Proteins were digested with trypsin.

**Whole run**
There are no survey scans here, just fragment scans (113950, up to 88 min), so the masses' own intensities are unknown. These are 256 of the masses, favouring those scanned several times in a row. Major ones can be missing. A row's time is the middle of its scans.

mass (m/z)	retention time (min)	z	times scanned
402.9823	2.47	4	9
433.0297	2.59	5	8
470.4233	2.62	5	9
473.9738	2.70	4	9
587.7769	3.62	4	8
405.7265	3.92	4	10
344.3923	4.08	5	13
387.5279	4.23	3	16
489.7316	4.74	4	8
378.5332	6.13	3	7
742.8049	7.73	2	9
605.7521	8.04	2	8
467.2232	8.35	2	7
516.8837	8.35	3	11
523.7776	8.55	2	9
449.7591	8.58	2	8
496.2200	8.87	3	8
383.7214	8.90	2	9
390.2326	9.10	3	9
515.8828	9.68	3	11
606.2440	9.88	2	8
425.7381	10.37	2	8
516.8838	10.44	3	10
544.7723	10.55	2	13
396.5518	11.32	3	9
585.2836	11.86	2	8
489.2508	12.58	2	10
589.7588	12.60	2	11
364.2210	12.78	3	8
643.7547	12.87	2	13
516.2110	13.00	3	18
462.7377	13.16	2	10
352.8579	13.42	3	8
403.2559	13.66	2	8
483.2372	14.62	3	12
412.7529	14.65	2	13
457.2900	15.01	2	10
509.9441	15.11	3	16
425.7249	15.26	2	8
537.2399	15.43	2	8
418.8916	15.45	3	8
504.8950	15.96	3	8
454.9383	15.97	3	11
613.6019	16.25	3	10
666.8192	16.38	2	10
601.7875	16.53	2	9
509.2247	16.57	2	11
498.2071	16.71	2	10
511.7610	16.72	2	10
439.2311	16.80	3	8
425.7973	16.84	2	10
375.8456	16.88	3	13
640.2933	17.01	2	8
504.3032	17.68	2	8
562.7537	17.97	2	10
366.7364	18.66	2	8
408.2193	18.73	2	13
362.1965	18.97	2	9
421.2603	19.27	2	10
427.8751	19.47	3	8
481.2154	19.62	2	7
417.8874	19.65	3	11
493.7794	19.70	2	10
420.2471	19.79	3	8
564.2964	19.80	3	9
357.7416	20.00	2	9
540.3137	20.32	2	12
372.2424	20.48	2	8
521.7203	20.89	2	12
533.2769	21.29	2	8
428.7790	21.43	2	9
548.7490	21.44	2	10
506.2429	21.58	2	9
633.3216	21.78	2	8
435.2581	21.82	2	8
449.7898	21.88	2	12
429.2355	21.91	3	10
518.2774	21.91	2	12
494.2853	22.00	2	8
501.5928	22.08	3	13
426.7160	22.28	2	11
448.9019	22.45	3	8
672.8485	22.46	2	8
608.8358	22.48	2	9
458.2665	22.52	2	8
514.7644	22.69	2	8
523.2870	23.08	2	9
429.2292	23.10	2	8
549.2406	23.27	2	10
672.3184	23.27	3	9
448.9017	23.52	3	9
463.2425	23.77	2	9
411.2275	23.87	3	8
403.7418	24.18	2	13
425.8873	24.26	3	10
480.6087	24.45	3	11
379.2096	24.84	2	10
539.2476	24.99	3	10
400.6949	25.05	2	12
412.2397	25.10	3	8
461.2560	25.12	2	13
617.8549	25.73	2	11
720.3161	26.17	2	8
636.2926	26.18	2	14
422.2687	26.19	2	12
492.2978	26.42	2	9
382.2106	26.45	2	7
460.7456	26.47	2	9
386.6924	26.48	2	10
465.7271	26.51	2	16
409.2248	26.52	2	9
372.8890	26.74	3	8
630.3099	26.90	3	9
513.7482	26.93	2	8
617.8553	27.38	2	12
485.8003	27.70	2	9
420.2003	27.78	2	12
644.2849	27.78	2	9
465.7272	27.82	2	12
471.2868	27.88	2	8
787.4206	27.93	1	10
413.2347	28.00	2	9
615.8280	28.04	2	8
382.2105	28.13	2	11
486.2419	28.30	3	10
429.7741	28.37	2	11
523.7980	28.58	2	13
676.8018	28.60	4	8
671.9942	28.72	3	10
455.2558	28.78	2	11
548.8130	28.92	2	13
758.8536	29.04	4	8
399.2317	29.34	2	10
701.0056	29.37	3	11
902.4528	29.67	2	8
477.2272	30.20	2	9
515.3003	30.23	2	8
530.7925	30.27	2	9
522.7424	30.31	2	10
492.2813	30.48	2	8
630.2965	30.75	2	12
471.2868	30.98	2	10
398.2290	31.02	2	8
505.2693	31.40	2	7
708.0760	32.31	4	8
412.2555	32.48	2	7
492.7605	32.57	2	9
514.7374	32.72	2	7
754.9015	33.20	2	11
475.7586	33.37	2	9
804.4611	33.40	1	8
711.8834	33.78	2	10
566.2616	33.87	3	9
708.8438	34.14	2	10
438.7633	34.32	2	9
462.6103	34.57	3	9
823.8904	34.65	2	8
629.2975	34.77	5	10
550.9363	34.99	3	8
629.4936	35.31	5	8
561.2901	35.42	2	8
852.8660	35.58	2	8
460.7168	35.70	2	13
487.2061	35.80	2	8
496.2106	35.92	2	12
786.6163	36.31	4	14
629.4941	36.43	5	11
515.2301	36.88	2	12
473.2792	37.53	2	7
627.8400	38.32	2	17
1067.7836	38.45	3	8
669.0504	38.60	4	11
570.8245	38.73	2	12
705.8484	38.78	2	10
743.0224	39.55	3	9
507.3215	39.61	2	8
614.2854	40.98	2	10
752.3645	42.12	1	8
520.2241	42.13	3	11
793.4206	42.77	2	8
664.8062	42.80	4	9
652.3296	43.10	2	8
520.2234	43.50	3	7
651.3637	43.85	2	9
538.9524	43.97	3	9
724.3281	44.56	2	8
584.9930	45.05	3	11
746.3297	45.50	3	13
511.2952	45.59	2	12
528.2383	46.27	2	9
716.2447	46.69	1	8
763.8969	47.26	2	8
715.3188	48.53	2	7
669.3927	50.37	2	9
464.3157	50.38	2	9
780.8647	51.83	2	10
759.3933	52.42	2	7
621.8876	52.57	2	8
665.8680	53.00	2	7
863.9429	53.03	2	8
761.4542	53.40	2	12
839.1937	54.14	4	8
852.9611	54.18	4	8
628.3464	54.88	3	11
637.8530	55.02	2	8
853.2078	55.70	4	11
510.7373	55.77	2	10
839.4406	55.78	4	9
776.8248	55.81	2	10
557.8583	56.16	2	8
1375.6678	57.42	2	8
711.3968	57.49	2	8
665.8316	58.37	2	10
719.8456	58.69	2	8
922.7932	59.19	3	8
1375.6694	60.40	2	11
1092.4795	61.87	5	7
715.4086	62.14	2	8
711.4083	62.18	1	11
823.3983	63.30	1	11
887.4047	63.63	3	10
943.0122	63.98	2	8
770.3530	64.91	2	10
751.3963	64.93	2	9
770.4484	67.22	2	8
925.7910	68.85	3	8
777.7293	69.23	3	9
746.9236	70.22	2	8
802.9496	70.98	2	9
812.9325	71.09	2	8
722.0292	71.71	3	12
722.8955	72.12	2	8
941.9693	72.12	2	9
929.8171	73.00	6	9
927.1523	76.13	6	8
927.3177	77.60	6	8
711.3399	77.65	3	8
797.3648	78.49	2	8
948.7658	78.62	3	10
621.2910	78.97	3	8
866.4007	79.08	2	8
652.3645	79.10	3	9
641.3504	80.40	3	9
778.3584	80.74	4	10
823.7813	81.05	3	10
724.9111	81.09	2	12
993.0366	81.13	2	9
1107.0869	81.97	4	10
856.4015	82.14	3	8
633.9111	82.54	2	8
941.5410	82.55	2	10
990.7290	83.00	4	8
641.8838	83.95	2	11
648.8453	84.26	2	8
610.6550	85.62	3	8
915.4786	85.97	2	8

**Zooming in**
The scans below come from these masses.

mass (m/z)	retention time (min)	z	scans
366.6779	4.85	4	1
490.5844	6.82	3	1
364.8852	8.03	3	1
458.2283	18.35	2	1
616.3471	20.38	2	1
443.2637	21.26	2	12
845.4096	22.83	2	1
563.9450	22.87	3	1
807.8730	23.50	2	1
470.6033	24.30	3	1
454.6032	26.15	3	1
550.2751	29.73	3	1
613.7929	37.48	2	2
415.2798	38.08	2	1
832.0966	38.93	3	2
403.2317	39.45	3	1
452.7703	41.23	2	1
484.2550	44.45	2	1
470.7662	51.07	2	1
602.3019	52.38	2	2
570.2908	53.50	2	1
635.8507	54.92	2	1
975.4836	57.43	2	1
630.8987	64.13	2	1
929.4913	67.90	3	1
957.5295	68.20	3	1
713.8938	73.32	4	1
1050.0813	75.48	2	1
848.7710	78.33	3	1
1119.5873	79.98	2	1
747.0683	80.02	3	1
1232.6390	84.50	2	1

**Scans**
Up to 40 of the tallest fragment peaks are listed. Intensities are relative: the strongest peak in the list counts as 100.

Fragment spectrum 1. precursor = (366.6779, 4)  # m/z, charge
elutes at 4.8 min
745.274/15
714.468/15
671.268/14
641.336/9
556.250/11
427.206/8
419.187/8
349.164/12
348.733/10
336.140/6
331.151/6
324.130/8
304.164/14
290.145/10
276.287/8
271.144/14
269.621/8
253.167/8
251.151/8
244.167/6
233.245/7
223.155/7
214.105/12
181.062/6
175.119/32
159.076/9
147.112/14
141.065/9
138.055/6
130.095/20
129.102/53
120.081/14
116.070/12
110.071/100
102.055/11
Call: GEHIDKLDEHDR
Conf.: 99%
Peak assignments: 102.055 E immonium | 110.071 H immonium | 159.076 a2 | 175.119 y1 | 214.105 y3(2+) | 223.155 int. HI-CO | 251.151 int. HI | 269.621 y4-H2O(2+) | 290.145 y2 | 324.130 b3 | 336.140 y5(2+) | 427.206 y3 | 556.250 y4 | 671.268 y5

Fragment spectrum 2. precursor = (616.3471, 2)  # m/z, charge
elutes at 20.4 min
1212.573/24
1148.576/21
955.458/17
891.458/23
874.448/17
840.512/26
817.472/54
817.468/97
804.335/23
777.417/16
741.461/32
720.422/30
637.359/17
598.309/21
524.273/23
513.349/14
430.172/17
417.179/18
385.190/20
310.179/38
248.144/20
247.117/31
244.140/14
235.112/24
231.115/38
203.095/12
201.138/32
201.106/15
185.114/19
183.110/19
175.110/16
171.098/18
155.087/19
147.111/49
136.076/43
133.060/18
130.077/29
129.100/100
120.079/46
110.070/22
Call: DFQVVEPIRK at M+1
Conf.: 40%
Also possible: something else - 60%
Peak assignments: 120.079 F immonium | 147.111 y1 | 235.112 a2 | 513.349 y4 | 741.461 y6

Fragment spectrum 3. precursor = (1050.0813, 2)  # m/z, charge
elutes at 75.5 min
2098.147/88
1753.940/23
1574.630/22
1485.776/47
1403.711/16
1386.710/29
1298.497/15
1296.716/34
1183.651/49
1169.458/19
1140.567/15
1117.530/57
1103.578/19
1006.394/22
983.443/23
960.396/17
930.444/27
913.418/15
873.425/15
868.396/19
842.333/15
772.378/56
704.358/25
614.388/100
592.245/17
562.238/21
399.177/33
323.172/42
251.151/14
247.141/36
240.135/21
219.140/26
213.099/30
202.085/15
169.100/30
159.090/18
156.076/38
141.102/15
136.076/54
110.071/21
Call: FVVTAADVIHDFAVPSLGIK
Conf.: 90%
Peak assignments: 110.071 H immonium | 247.141 b2 | 614.388 y6 | 704.358 b7 | 1183.651 y11 | 1296.716 y12 | 1386.710 b13 | 1485.776 b14 | 1753.940 y17

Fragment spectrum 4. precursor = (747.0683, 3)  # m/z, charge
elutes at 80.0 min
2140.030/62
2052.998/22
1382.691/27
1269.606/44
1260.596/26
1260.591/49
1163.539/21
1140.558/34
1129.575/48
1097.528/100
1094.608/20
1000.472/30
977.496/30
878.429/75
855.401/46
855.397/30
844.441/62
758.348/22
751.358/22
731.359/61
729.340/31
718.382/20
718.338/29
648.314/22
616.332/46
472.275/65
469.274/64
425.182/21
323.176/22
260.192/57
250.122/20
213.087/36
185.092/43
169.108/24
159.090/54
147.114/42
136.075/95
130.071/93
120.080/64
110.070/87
Call: NYFLFTPLLPSTPVGTVDEK at M+1
Conf.: 75%
Also possible: something else - 25%
Peak assignments: 120.080 F immonium | 136.075 Y immonium | 147.114 y1 | 250.122 a2 | 425.182 b3 | 648.314 y6 | 718.382 y14-NH3(2+) | 844.441 y8 | 1129.575 y11

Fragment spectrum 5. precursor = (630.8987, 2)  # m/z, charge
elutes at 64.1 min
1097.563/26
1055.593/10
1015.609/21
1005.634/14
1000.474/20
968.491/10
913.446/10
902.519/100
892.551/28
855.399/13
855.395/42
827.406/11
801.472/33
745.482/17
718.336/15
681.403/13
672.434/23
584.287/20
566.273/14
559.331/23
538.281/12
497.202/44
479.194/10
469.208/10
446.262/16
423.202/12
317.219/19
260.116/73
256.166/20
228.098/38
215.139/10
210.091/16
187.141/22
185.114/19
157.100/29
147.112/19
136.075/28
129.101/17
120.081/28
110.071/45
Call: VGVLFTGIILTK
Conf.: 85%
Also possible: something else - 15%
Peak assignments: 120.081 F immonium | 129.101 a2 | 147.112 y1 | 157.100 b2 | 256.166 b3 | 745.482 y7 | 892.551 y8 | 1005.634 y9

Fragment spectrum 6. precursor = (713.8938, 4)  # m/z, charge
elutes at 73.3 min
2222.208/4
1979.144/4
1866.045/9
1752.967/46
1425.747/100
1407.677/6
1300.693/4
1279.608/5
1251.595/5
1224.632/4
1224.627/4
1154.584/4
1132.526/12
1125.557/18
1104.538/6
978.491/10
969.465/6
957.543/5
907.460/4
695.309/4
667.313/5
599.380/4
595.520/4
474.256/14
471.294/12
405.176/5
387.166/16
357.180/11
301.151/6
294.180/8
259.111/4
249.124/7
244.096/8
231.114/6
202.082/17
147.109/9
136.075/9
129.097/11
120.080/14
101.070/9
Call: EFQIIDQLLPNLKDEVMNIKPVQK
Conf.: 90%
Peak assignments: 101.070 Q immonium | 120.080 F immonium | 249.124 a2 | 259.111 b2-H2O | 387.166 b3-H2O | 405.176 b3 | 471.294 y4 | 599.380 y5 | 957.543 y8 | 1300.693 y11 | 1752.967 y15 | 1866.045 y16 | 1979.144 y17 | 2222.208 y19

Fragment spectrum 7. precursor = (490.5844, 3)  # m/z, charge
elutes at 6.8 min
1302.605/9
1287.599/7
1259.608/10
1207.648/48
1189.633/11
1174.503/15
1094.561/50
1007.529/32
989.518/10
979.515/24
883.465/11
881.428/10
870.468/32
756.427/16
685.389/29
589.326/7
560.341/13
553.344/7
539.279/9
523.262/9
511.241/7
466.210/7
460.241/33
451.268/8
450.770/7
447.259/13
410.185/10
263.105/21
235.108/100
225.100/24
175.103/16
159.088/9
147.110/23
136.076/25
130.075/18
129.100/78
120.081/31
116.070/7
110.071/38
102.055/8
Call: DFLSHNAPKPSEK
Conf.: 99%
Peak assignments: 102.055 E immonium | 110.071 H immonium | 120.081 F immonium | 225.100 int. SH | 235.108 a2 | 263.105 b2 | 460.241 y4 | 685.389 y6 | 756.427 y7 | 870.468 y8 | 989.518 y9-H2O | 1007.529 y9 | 1094.561 y10 | 1189.633 y11-H2O | 1207.648 y11

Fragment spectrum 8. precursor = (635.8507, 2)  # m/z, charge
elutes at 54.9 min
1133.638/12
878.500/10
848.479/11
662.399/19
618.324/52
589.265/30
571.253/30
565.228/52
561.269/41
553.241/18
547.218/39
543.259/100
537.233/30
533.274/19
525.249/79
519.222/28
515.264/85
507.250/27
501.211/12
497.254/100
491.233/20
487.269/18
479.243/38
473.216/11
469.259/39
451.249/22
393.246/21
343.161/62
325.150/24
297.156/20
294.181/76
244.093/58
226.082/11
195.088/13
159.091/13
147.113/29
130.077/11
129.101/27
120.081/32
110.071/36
Call: HGGILLAWFEK
Conf.: 90%
Peak assignments: 110.071 H immonium | 120.081 F immonium | 129.101 y1-H2O | 147.113 y1 | 159.091 W immonium | 195.088 b2 | 662.399 b7 | 848.479 b8 | 1133.638 y10

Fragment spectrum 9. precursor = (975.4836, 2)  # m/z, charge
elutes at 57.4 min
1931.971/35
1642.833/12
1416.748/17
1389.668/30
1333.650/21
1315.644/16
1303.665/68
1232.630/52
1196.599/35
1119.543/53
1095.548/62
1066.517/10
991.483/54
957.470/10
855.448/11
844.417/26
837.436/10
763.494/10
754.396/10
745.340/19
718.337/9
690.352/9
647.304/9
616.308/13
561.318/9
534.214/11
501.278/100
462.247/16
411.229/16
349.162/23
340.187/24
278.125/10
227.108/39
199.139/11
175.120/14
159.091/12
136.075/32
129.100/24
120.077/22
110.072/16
Call: SGYPEIALQFVEDPQTR
Conf.: 99%
Peak assignments: 136.075 Y immonium | 175.120 y1 | 340.187 int. PEI | 501.278 y4 | 534.214 b5 | 616.308 y5 | 647.304 b6 | 718.337 b7 | 745.340 y6 | 844.417 y7 | 991.483 y8 | 1119.543 y9 | 1232.630 y10 | 1303.665 y11 | 1416.748 y12 | 1642.833 y14

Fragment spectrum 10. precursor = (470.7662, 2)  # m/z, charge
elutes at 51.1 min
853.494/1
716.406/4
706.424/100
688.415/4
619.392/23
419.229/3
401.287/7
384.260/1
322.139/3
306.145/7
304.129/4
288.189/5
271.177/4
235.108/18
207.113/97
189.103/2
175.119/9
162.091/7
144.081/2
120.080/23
Call: SFSFAILR
Conf.: 99%
Peak assignments: 120.080 F immonium | 175.119 y1 | 207.113 a2 | 235.108 b2 | 271.177 y2-NH3 | 304.129 b3-H2O | 306.145 int. SFA | 322.139 b3 | 384.260 y3-NH3 | 401.287 y3 | 419.229 int. SFAI | 619.392 y5 | 688.415 y6-H2O | 706.424 y6 | 853.494 y7

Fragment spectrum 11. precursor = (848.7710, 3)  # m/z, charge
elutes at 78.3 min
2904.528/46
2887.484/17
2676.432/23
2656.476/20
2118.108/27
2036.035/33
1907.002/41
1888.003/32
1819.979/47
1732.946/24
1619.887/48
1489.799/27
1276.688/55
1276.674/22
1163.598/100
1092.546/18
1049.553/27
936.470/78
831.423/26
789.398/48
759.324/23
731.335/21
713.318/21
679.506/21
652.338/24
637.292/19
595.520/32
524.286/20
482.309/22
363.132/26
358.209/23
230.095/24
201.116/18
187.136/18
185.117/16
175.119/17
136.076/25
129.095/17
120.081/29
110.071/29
Call: MTKLEDHLEGIINIFHQYSVR at M+1
Conf.: 90%
Peak assignments: 110.071 H immonium | 120.081 F immonium | 136.076 Y immonium | 175.119 y1 | 524.286 y4 | 652.338 y5 | 789.398 y6 | 936.470 y7 | 1049.553 y8 | 1163.598 y9 | 1276.674 y10

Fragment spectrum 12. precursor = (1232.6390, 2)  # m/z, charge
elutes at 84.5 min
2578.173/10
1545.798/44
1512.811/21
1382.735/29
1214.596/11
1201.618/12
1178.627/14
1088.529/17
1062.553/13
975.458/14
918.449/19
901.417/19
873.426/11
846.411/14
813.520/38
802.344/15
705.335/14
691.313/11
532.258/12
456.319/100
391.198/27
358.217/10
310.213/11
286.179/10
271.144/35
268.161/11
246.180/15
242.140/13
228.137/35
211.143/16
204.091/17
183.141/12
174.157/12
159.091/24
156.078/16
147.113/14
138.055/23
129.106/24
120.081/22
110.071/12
Call: LNYWQNVYGFDYSPFIPLVK at M+1
Conf.: 90%
Peak assignments: 120.081 F immonium | 147.113 y1 | 159.091 W immonium | 211.143 int. IP | 228.137 b2 | 246.180 y2 | 310.213 int. PLV | 391.198 b3 | 456.319 y4 | 705.335 b5 | 802.344 b6-NH3 | 813.520 y7 | 901.417 b7-NH3 | 918.449 b7 | 1382.735 y12 | 1545.798 y13

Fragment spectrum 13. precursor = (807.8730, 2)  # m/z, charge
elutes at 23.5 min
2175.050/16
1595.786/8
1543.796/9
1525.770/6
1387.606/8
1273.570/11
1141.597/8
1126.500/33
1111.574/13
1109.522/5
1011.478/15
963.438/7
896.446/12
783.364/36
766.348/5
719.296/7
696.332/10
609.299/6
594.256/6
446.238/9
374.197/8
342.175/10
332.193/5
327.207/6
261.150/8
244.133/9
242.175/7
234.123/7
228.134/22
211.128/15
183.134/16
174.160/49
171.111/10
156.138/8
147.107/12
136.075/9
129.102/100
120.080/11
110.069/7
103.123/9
Call: LNNFDDISSYNANK
Conf.: 99%
Peak assignments: 120.080 F immonium | 129.102 y1-H2O | 136.075 Y immonium | 228.134 b2 | 244.133 y2-NH3 | 332.193 y3 | 342.175 b3 | 446.238 y4 | 609.299 y5 | 696.332 y6 | 719.296 b6 | 783.364 y7 | 896.446 y8 | 1011.478 y9 | 1126.500 y10 | 1273.570 y11 | 1387.606 y12

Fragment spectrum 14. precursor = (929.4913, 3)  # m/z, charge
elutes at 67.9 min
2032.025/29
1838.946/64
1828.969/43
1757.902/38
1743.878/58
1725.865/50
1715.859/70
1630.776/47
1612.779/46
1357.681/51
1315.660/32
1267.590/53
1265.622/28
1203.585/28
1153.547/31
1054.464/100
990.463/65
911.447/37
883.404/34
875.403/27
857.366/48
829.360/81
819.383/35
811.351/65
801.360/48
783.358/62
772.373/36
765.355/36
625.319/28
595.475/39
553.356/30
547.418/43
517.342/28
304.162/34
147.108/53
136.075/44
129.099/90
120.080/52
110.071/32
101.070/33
Call: LLQALSQPSNLLQLNVGNAM[+15.9949]FVDER
Conf.: 60%
Also possible: something else - 40%
Peak assignments: 120.080 F immonium | 304.162 y2 | 883.404 y7 | 1054.464 y9 | 1153.547 y10 | 1203.585 y11-CH4SO | 1267.590 y11

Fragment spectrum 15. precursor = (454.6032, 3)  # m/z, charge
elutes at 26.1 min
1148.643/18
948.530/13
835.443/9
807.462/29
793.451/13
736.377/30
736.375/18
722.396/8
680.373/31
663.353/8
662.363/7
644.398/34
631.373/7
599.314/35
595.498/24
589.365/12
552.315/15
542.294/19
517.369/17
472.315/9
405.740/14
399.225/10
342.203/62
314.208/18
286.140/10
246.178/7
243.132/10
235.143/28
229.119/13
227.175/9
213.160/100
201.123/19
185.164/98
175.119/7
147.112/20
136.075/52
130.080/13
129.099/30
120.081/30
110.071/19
Call: LVSLLVHGPPGSGK at M+1
Conf.: 99%
Peak assignments: 110.071 H immonium | 147.112 y1 | 185.164 a2 | 213.160 b2 | 314.208 int. SLL | 542.294 y6 | 599.314 y7 | 736.375 y8 | 835.443 y9 | 948.530 y10 | 1148.643 y12

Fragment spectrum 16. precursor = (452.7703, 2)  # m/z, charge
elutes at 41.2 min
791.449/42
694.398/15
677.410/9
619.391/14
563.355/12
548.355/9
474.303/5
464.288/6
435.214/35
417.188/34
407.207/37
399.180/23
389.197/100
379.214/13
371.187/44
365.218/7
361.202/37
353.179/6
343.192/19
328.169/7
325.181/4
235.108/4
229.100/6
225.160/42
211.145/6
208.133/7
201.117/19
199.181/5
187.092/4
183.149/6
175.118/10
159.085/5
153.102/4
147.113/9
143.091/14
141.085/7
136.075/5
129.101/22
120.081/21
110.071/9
Call: IPMVVFAK
Conf.: 99%
Peak assignments: 120.081 F immonium | 129.101 y1-H2O | 147.113 y1 | 183.149 a2 | 211.145 b2 | 365.218 y3 | 464.288 y4 | 563.355 y5 | 694.398 y6 | 791.449 y7

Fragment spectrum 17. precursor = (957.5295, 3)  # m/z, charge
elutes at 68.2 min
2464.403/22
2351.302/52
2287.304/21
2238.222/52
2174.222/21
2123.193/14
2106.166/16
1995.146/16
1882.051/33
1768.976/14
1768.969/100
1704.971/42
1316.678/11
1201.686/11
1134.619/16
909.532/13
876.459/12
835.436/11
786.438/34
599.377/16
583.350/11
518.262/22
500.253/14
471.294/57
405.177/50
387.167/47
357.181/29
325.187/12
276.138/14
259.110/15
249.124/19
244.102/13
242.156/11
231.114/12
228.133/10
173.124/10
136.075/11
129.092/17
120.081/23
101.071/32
Call: EFQIIDQLLPNLKDEVM[+15.9949]NIKPVQK at M+2
Conf.: 90%
Peak assignments: 101.071 Q immonium | 120.081 F immonium | 228.133 int. NL | 249.124 a2 | 259.110 b2-H2O | 325.187 int. LPN | 387.167 b3-H2O | 405.177 b3 | 471.294 y4 | 500.253 b4-H2O | 518.262 b4 | 1704.971 y15-CH4SO | 1768.969 y15 | 1882.051 y16 | 1995.146 y17 | 2106.166 y18-NH3 | 2123.193 y18 | 2174.222 y19-CH4SO | 2238.222 y19 | 2287.304 y20-CH4SO | 2351.302 y20 | 2464.403 y21

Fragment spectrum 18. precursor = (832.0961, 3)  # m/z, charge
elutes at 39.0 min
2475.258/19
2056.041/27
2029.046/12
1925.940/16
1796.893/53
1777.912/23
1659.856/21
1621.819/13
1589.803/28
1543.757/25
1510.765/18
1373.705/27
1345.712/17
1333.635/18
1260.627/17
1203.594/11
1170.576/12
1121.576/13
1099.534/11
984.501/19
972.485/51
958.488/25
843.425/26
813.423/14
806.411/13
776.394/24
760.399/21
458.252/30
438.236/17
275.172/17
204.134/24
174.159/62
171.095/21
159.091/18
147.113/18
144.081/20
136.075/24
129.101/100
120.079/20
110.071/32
Call: LREETFIANEGLHTGQFIYAGK
Conf.: 99%
Peak assignments: 110.071 H immonium | 120.079 F immonium | 129.101 y1-H2O | 136.075 Y immonium | 147.113 y1 | 204.134 y2 | 275.172 y3 | 438.236 y4 | 776.394 b6 | 806.411 b14(2+) | 972.485 b17(2+) | 1121.576 y10 | 1203.594 b10 | 1260.627 b11 | 1345.712 a12 | 1373.705 b12 | 1510.765 b13 | 1796.893 b16 | 1925.940 b17-H2O

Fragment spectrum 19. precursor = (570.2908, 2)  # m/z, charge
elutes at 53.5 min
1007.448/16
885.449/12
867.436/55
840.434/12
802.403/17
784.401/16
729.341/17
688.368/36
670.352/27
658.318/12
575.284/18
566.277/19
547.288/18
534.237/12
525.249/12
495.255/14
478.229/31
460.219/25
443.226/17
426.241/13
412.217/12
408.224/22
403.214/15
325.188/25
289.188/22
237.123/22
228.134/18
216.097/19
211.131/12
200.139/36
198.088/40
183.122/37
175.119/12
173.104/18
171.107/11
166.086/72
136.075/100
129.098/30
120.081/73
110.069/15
Call: QVYSPLNTAF
Conf.: 99%
Peak assignments: 120.081 F immonium | 136.075 Y immonium | 166.086 y1 | 198.088 int. NT-H2O | 200.139 a2 | 216.097 int. NT | 228.134 b2 | 237.123 y2 | 325.188 int. PLN | 412.217 int. SPLN | 460.219 b4-H2O | 478.229 b4 | 547.288 y5-H2O | 575.284 b5 | 670.352 b6-H2O | 688.368 b6 | 784.401 b7-H2O | 802.403 b7 | 885.449 b8-H2O

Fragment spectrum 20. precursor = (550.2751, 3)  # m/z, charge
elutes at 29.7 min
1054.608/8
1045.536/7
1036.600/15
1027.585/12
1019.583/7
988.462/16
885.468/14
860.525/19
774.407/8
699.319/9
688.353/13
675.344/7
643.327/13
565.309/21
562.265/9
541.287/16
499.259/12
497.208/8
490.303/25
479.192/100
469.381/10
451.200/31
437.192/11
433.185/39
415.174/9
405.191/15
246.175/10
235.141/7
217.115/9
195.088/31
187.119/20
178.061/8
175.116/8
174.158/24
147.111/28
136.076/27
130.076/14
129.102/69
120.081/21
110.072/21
Call: LADVYVNDAFGTAHR
Conf.: 80%
Also possible: something else - 20%
Peak assignments: 110.072 H immonium | 120.081 F immonium | 136.076 Y immonium | 175.116 y1 | 541.287 y5 | 675.344 y12(2+) | 688.353 y6 | 988.462 y9

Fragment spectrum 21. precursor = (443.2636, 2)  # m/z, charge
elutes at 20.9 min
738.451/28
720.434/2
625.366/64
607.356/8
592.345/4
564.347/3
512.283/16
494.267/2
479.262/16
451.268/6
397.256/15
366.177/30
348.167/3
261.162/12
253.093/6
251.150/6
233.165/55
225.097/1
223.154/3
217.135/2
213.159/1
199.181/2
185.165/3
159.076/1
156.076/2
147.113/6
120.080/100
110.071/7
Call: FLLDHLK
Conf.: 75%
Also possible: FLIDHIK - 20%
These differ only by I and L, which have the same mass.
Peak assignments (best match): 110.071 H immonium | 120.080 F immonium | 147.113 y1 | 223.154 int. HL-CO | 225.097 int. DH-CO | 233.165 a2 | 251.150 int. HL | 253.093 int. DH | 261.162 b2 | 366.177 int. LDH | 397.256 y3 | 479.262 int. LLDH | 512.283 y4 | 607.356 y5-H2O | 625.366 y5 | 720.434 y6-H2O | 738.451 y6

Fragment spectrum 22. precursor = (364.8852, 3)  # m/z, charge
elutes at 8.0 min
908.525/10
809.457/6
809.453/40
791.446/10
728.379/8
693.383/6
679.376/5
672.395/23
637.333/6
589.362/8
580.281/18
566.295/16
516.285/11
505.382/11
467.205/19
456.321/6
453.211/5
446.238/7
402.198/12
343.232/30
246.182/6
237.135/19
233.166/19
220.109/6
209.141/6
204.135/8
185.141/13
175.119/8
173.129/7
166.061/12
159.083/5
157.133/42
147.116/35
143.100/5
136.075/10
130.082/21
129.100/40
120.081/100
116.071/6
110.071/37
Call: AIVHSEIPVK
Conf.: 98%
Peak assignments: 110.071 H immonium | 157.133 a2 | 246.182 y2 | 343.232 y3 | 453.211 int. VHSE | 456.321 y4 | 637.333 b6 | 672.395 y6 | 791.446 y7-H2O | 809.453 y7 | 908.525 y8

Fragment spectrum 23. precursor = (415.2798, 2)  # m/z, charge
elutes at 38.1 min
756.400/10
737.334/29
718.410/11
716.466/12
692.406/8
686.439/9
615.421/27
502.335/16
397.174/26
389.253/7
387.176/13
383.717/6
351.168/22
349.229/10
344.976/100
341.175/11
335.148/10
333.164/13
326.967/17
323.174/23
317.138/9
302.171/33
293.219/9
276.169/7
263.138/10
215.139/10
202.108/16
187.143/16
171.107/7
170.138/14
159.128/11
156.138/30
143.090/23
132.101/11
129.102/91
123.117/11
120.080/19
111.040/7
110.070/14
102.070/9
Call: LTILLTR
Conf.: 45%
Also possible: LTLILTR - 45%
These differ only by I and L, which have the same mass.
Peak assignments (best match): 187.143 a2 | 215.139 b2 | 276.169 y2 | 389.253 y3 | 502.335 y4 | 615.421 y5 | 716.466 y6

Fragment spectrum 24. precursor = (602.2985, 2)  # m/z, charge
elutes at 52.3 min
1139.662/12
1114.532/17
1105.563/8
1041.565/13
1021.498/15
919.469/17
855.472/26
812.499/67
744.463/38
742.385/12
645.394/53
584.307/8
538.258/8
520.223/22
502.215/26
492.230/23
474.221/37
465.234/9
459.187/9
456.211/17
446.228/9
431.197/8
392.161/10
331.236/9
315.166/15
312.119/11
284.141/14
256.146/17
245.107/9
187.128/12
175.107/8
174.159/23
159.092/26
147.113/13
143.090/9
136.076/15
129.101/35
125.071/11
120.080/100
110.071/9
Call: unknown

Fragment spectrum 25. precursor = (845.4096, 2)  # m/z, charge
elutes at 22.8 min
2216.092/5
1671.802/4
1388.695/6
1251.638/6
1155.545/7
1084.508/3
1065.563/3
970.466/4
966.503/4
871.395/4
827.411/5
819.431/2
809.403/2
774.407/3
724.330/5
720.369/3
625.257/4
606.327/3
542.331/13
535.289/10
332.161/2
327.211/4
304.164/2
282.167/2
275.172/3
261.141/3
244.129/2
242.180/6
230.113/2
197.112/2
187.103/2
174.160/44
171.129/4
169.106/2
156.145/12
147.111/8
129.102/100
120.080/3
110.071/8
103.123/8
Call: DVSHGEVFVNAPYAGK
Conf.: 90%
Peak assignments: 110.071 H immonium | 120.080 F immonium | 129.102 y1-H2O | 147.111 y1 | 275.172 y3 | 332.161 int. APY | 535.289 y5 | 606.327 y6 | 625.257 b6 | 720.369 y7 | 724.330 b7 | 819.431 y8 | 871.395 b8 | 966.503 y9 | 970.466 b9 | 1065.563 y10 | 1084.508 b10 | 1155.545 b11 | 1251.638 y12 | 1388.695 y13

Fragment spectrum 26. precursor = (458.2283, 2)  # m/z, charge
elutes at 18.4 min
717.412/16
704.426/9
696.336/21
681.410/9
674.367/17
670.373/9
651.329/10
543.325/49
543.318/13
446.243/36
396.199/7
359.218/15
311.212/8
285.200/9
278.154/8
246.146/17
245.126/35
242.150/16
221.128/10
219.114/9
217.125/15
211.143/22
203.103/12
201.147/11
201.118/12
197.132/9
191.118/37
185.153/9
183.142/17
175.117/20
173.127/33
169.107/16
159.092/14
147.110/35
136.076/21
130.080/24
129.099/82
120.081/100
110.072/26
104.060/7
Call: AFSYPAMK at M+1
Conf.: 95%
Peak assignments: 120.081 F immonium | 136.076 Y immonium | 147.110 y1 | 191.118 a2 | 219.114 b2 | 278.154 y2 | 446.243 y4 | 696.336 y6

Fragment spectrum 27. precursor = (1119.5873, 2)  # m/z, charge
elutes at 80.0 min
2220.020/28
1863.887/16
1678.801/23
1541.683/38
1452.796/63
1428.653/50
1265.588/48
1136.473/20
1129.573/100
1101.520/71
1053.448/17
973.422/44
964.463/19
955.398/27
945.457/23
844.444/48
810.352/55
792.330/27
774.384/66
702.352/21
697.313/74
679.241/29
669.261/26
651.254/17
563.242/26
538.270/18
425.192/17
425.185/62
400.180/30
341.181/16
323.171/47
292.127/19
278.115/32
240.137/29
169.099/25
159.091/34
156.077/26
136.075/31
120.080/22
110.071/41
Call: NYFLFTPLLPSTPVGTVDEK
Conf.: 90%
Peak assignments: 120.080 F immonium | 136.075 Y immonium | 278.115 b2 | 425.185 b3 | 538.270 b4 | 844.444 y8 | 1129.573 y11 | 1452.796 y14

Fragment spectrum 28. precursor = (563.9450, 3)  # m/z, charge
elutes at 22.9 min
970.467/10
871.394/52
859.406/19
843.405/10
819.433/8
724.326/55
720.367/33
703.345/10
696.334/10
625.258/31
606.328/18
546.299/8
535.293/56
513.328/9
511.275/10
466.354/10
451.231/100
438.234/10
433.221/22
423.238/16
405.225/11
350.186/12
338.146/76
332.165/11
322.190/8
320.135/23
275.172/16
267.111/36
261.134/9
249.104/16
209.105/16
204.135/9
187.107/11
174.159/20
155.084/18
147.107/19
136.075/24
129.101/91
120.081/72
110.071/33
The same neutral mass as scan 25, at another charge and at about the same time. Recurring here: scan 25's b7, b8, b9, y3, y5, y6, y7 and y8.
Call: DVSHGEVFVNAPYAGK
Conf.: 99%
Peak assignments: 110.071 H immonium | 120.081 F immonium | 129.101 y1-H2O | 136.075 Y immonium | 187.107 a2 | 204.135 y2 | 275.172 y3 | 438.234 y4 | 535.293 y5 | 606.328 y6 | 625.258 b6 | 696.334 a7 | 703.345 y7-NH3 | 720.367 y7 | 724.326 b7 | 819.433 y8 | 843.405 a8 | 871.394 b8 | 970.467 b9

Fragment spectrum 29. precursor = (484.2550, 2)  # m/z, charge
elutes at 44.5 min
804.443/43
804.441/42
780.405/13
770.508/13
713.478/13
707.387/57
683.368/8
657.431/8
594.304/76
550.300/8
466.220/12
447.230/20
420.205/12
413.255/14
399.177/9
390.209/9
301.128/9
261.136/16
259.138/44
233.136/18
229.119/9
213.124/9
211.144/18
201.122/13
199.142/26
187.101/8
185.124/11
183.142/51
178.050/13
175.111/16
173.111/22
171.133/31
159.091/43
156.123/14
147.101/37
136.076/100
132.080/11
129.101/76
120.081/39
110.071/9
Call: YPIFGGWK
Conf.: 99%
Peak assignments: 120.081 F immonium | 129.101 y1-H2O | 136.076 Y immonium | 159.091 W immonium | 301.128 int. GGW | 390.209 y3 | 447.230 y4 | 594.304 y5 | 707.387 y6 | 804.441 y7

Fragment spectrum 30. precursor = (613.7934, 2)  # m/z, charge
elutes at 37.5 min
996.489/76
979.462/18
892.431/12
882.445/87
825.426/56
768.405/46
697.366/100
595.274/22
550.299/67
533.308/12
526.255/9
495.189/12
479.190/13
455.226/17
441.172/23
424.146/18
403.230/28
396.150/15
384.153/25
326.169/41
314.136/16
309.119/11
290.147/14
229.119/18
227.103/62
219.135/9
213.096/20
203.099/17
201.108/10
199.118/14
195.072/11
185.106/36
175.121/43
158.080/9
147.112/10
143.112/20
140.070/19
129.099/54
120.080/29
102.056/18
Call: ETNGGAFFLDR
Conf.: 99%
Peak assignments: 102.056 a1 | 120.080 F immonium | 175.121 y1 | 229.119 int. LD | 290.147 y2 | 384.153 b4-H2O | 403.230 y3 | 441.172 b5-H2O | 550.299 y4 | 697.366 y5 | 768.405 y6 | 825.426 y7 | 882.445 y8 | 979.462 y9-NH3 | 996.489 y9

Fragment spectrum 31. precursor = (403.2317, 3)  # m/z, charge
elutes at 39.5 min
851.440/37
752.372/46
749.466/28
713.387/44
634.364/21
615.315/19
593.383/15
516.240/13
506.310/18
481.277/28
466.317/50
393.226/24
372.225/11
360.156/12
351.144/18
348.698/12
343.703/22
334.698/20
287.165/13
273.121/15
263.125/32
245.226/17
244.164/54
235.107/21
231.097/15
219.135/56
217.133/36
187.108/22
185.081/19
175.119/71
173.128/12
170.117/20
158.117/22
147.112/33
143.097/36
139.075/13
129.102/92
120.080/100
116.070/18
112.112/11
Call: PFDVGVHVLPK
Conf.: 99%
Peak assignments: 120.080 F immonium | 129.102 y1-H2O | 147.112 y1 | 217.133 a2 | 244.164 y2 | 360.156 b3 | 393.226 int. VGVH | 516.240 b5 | 593.383 y5 | 615.315 b6 | 749.466 y7 | 752.372 b7 | 851.440 b8

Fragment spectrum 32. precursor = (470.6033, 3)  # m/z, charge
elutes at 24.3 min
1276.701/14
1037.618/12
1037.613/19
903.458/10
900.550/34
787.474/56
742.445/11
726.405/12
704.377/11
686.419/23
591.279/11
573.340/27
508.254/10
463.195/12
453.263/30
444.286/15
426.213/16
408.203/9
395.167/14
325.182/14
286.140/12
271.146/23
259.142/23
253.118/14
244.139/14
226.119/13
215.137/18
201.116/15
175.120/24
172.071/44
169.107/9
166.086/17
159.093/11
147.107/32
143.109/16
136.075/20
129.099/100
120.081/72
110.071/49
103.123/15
Call: YTKDITIRLER at M+2
Conf.: 98%
Peak assignments: 136.075 Y immonium | 175.120 y1 | 573.340 y4 | 686.419 y5 | 787.474 y6 | 900.550 y7

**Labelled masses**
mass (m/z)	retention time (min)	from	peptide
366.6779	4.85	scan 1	GEHIDKLDEHDR
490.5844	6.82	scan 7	DFLSHNAPKPSEK
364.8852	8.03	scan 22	AIVHSEIPVK
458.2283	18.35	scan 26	AFSYPAMK at M+1
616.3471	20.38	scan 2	DFQVVEPIRK at M+1 (only a guess)
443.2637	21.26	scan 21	FLLDHLK (I or L uncertain)
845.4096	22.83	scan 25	DVSHGEVFVNAPYAGK
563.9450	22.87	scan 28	DVSHGEVFVNAPYAGK
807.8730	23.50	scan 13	LNNFDDISSYNANK
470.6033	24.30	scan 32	YTKDITIRLER at M+2
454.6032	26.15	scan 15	LVSLLVHGPPGSGK at M+1
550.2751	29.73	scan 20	LADVYVNDAFGTAHR (uncertain)
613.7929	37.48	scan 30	ETNGGAFFLDR
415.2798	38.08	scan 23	LTILLTR (I or L uncertain)
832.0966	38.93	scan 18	LREETFIANEGLHTGQFIYAGK
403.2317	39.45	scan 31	PFDVGVHVLPK
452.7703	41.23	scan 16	IPMVVFAK
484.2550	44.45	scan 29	YPIFGGWK
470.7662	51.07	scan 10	SFSFAILR
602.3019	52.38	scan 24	no label
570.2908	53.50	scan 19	QVYSPLNTAF
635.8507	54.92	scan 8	HGGILLAWFEK
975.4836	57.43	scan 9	SGYPEIALQFVEDPQTR
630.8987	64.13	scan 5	VGVLFTGIILTK
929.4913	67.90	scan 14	LLQALSQPSNLLQLNVGNAM[+15.9949]FVDER (uncertain)
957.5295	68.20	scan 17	EFQIIDQLLPNLKDEVM[+15.9949]NIKPVQK at M+2
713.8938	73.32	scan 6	EFQIIDQLLPNLKDEVMNIKPVQK
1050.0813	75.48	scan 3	FVVTAADVIHDFAVPSLGIK
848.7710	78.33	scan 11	MTKLEDHLEGIINIFHQYSVR at M+1
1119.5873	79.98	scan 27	NYFLFTPLLPSTPVGTVDEK
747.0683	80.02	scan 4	NYFLFTPLLPSTPVGTVDEK at M+1 (uncertain)
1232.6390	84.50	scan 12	LNYWQNVYGFDYSPFIPLVK at M+1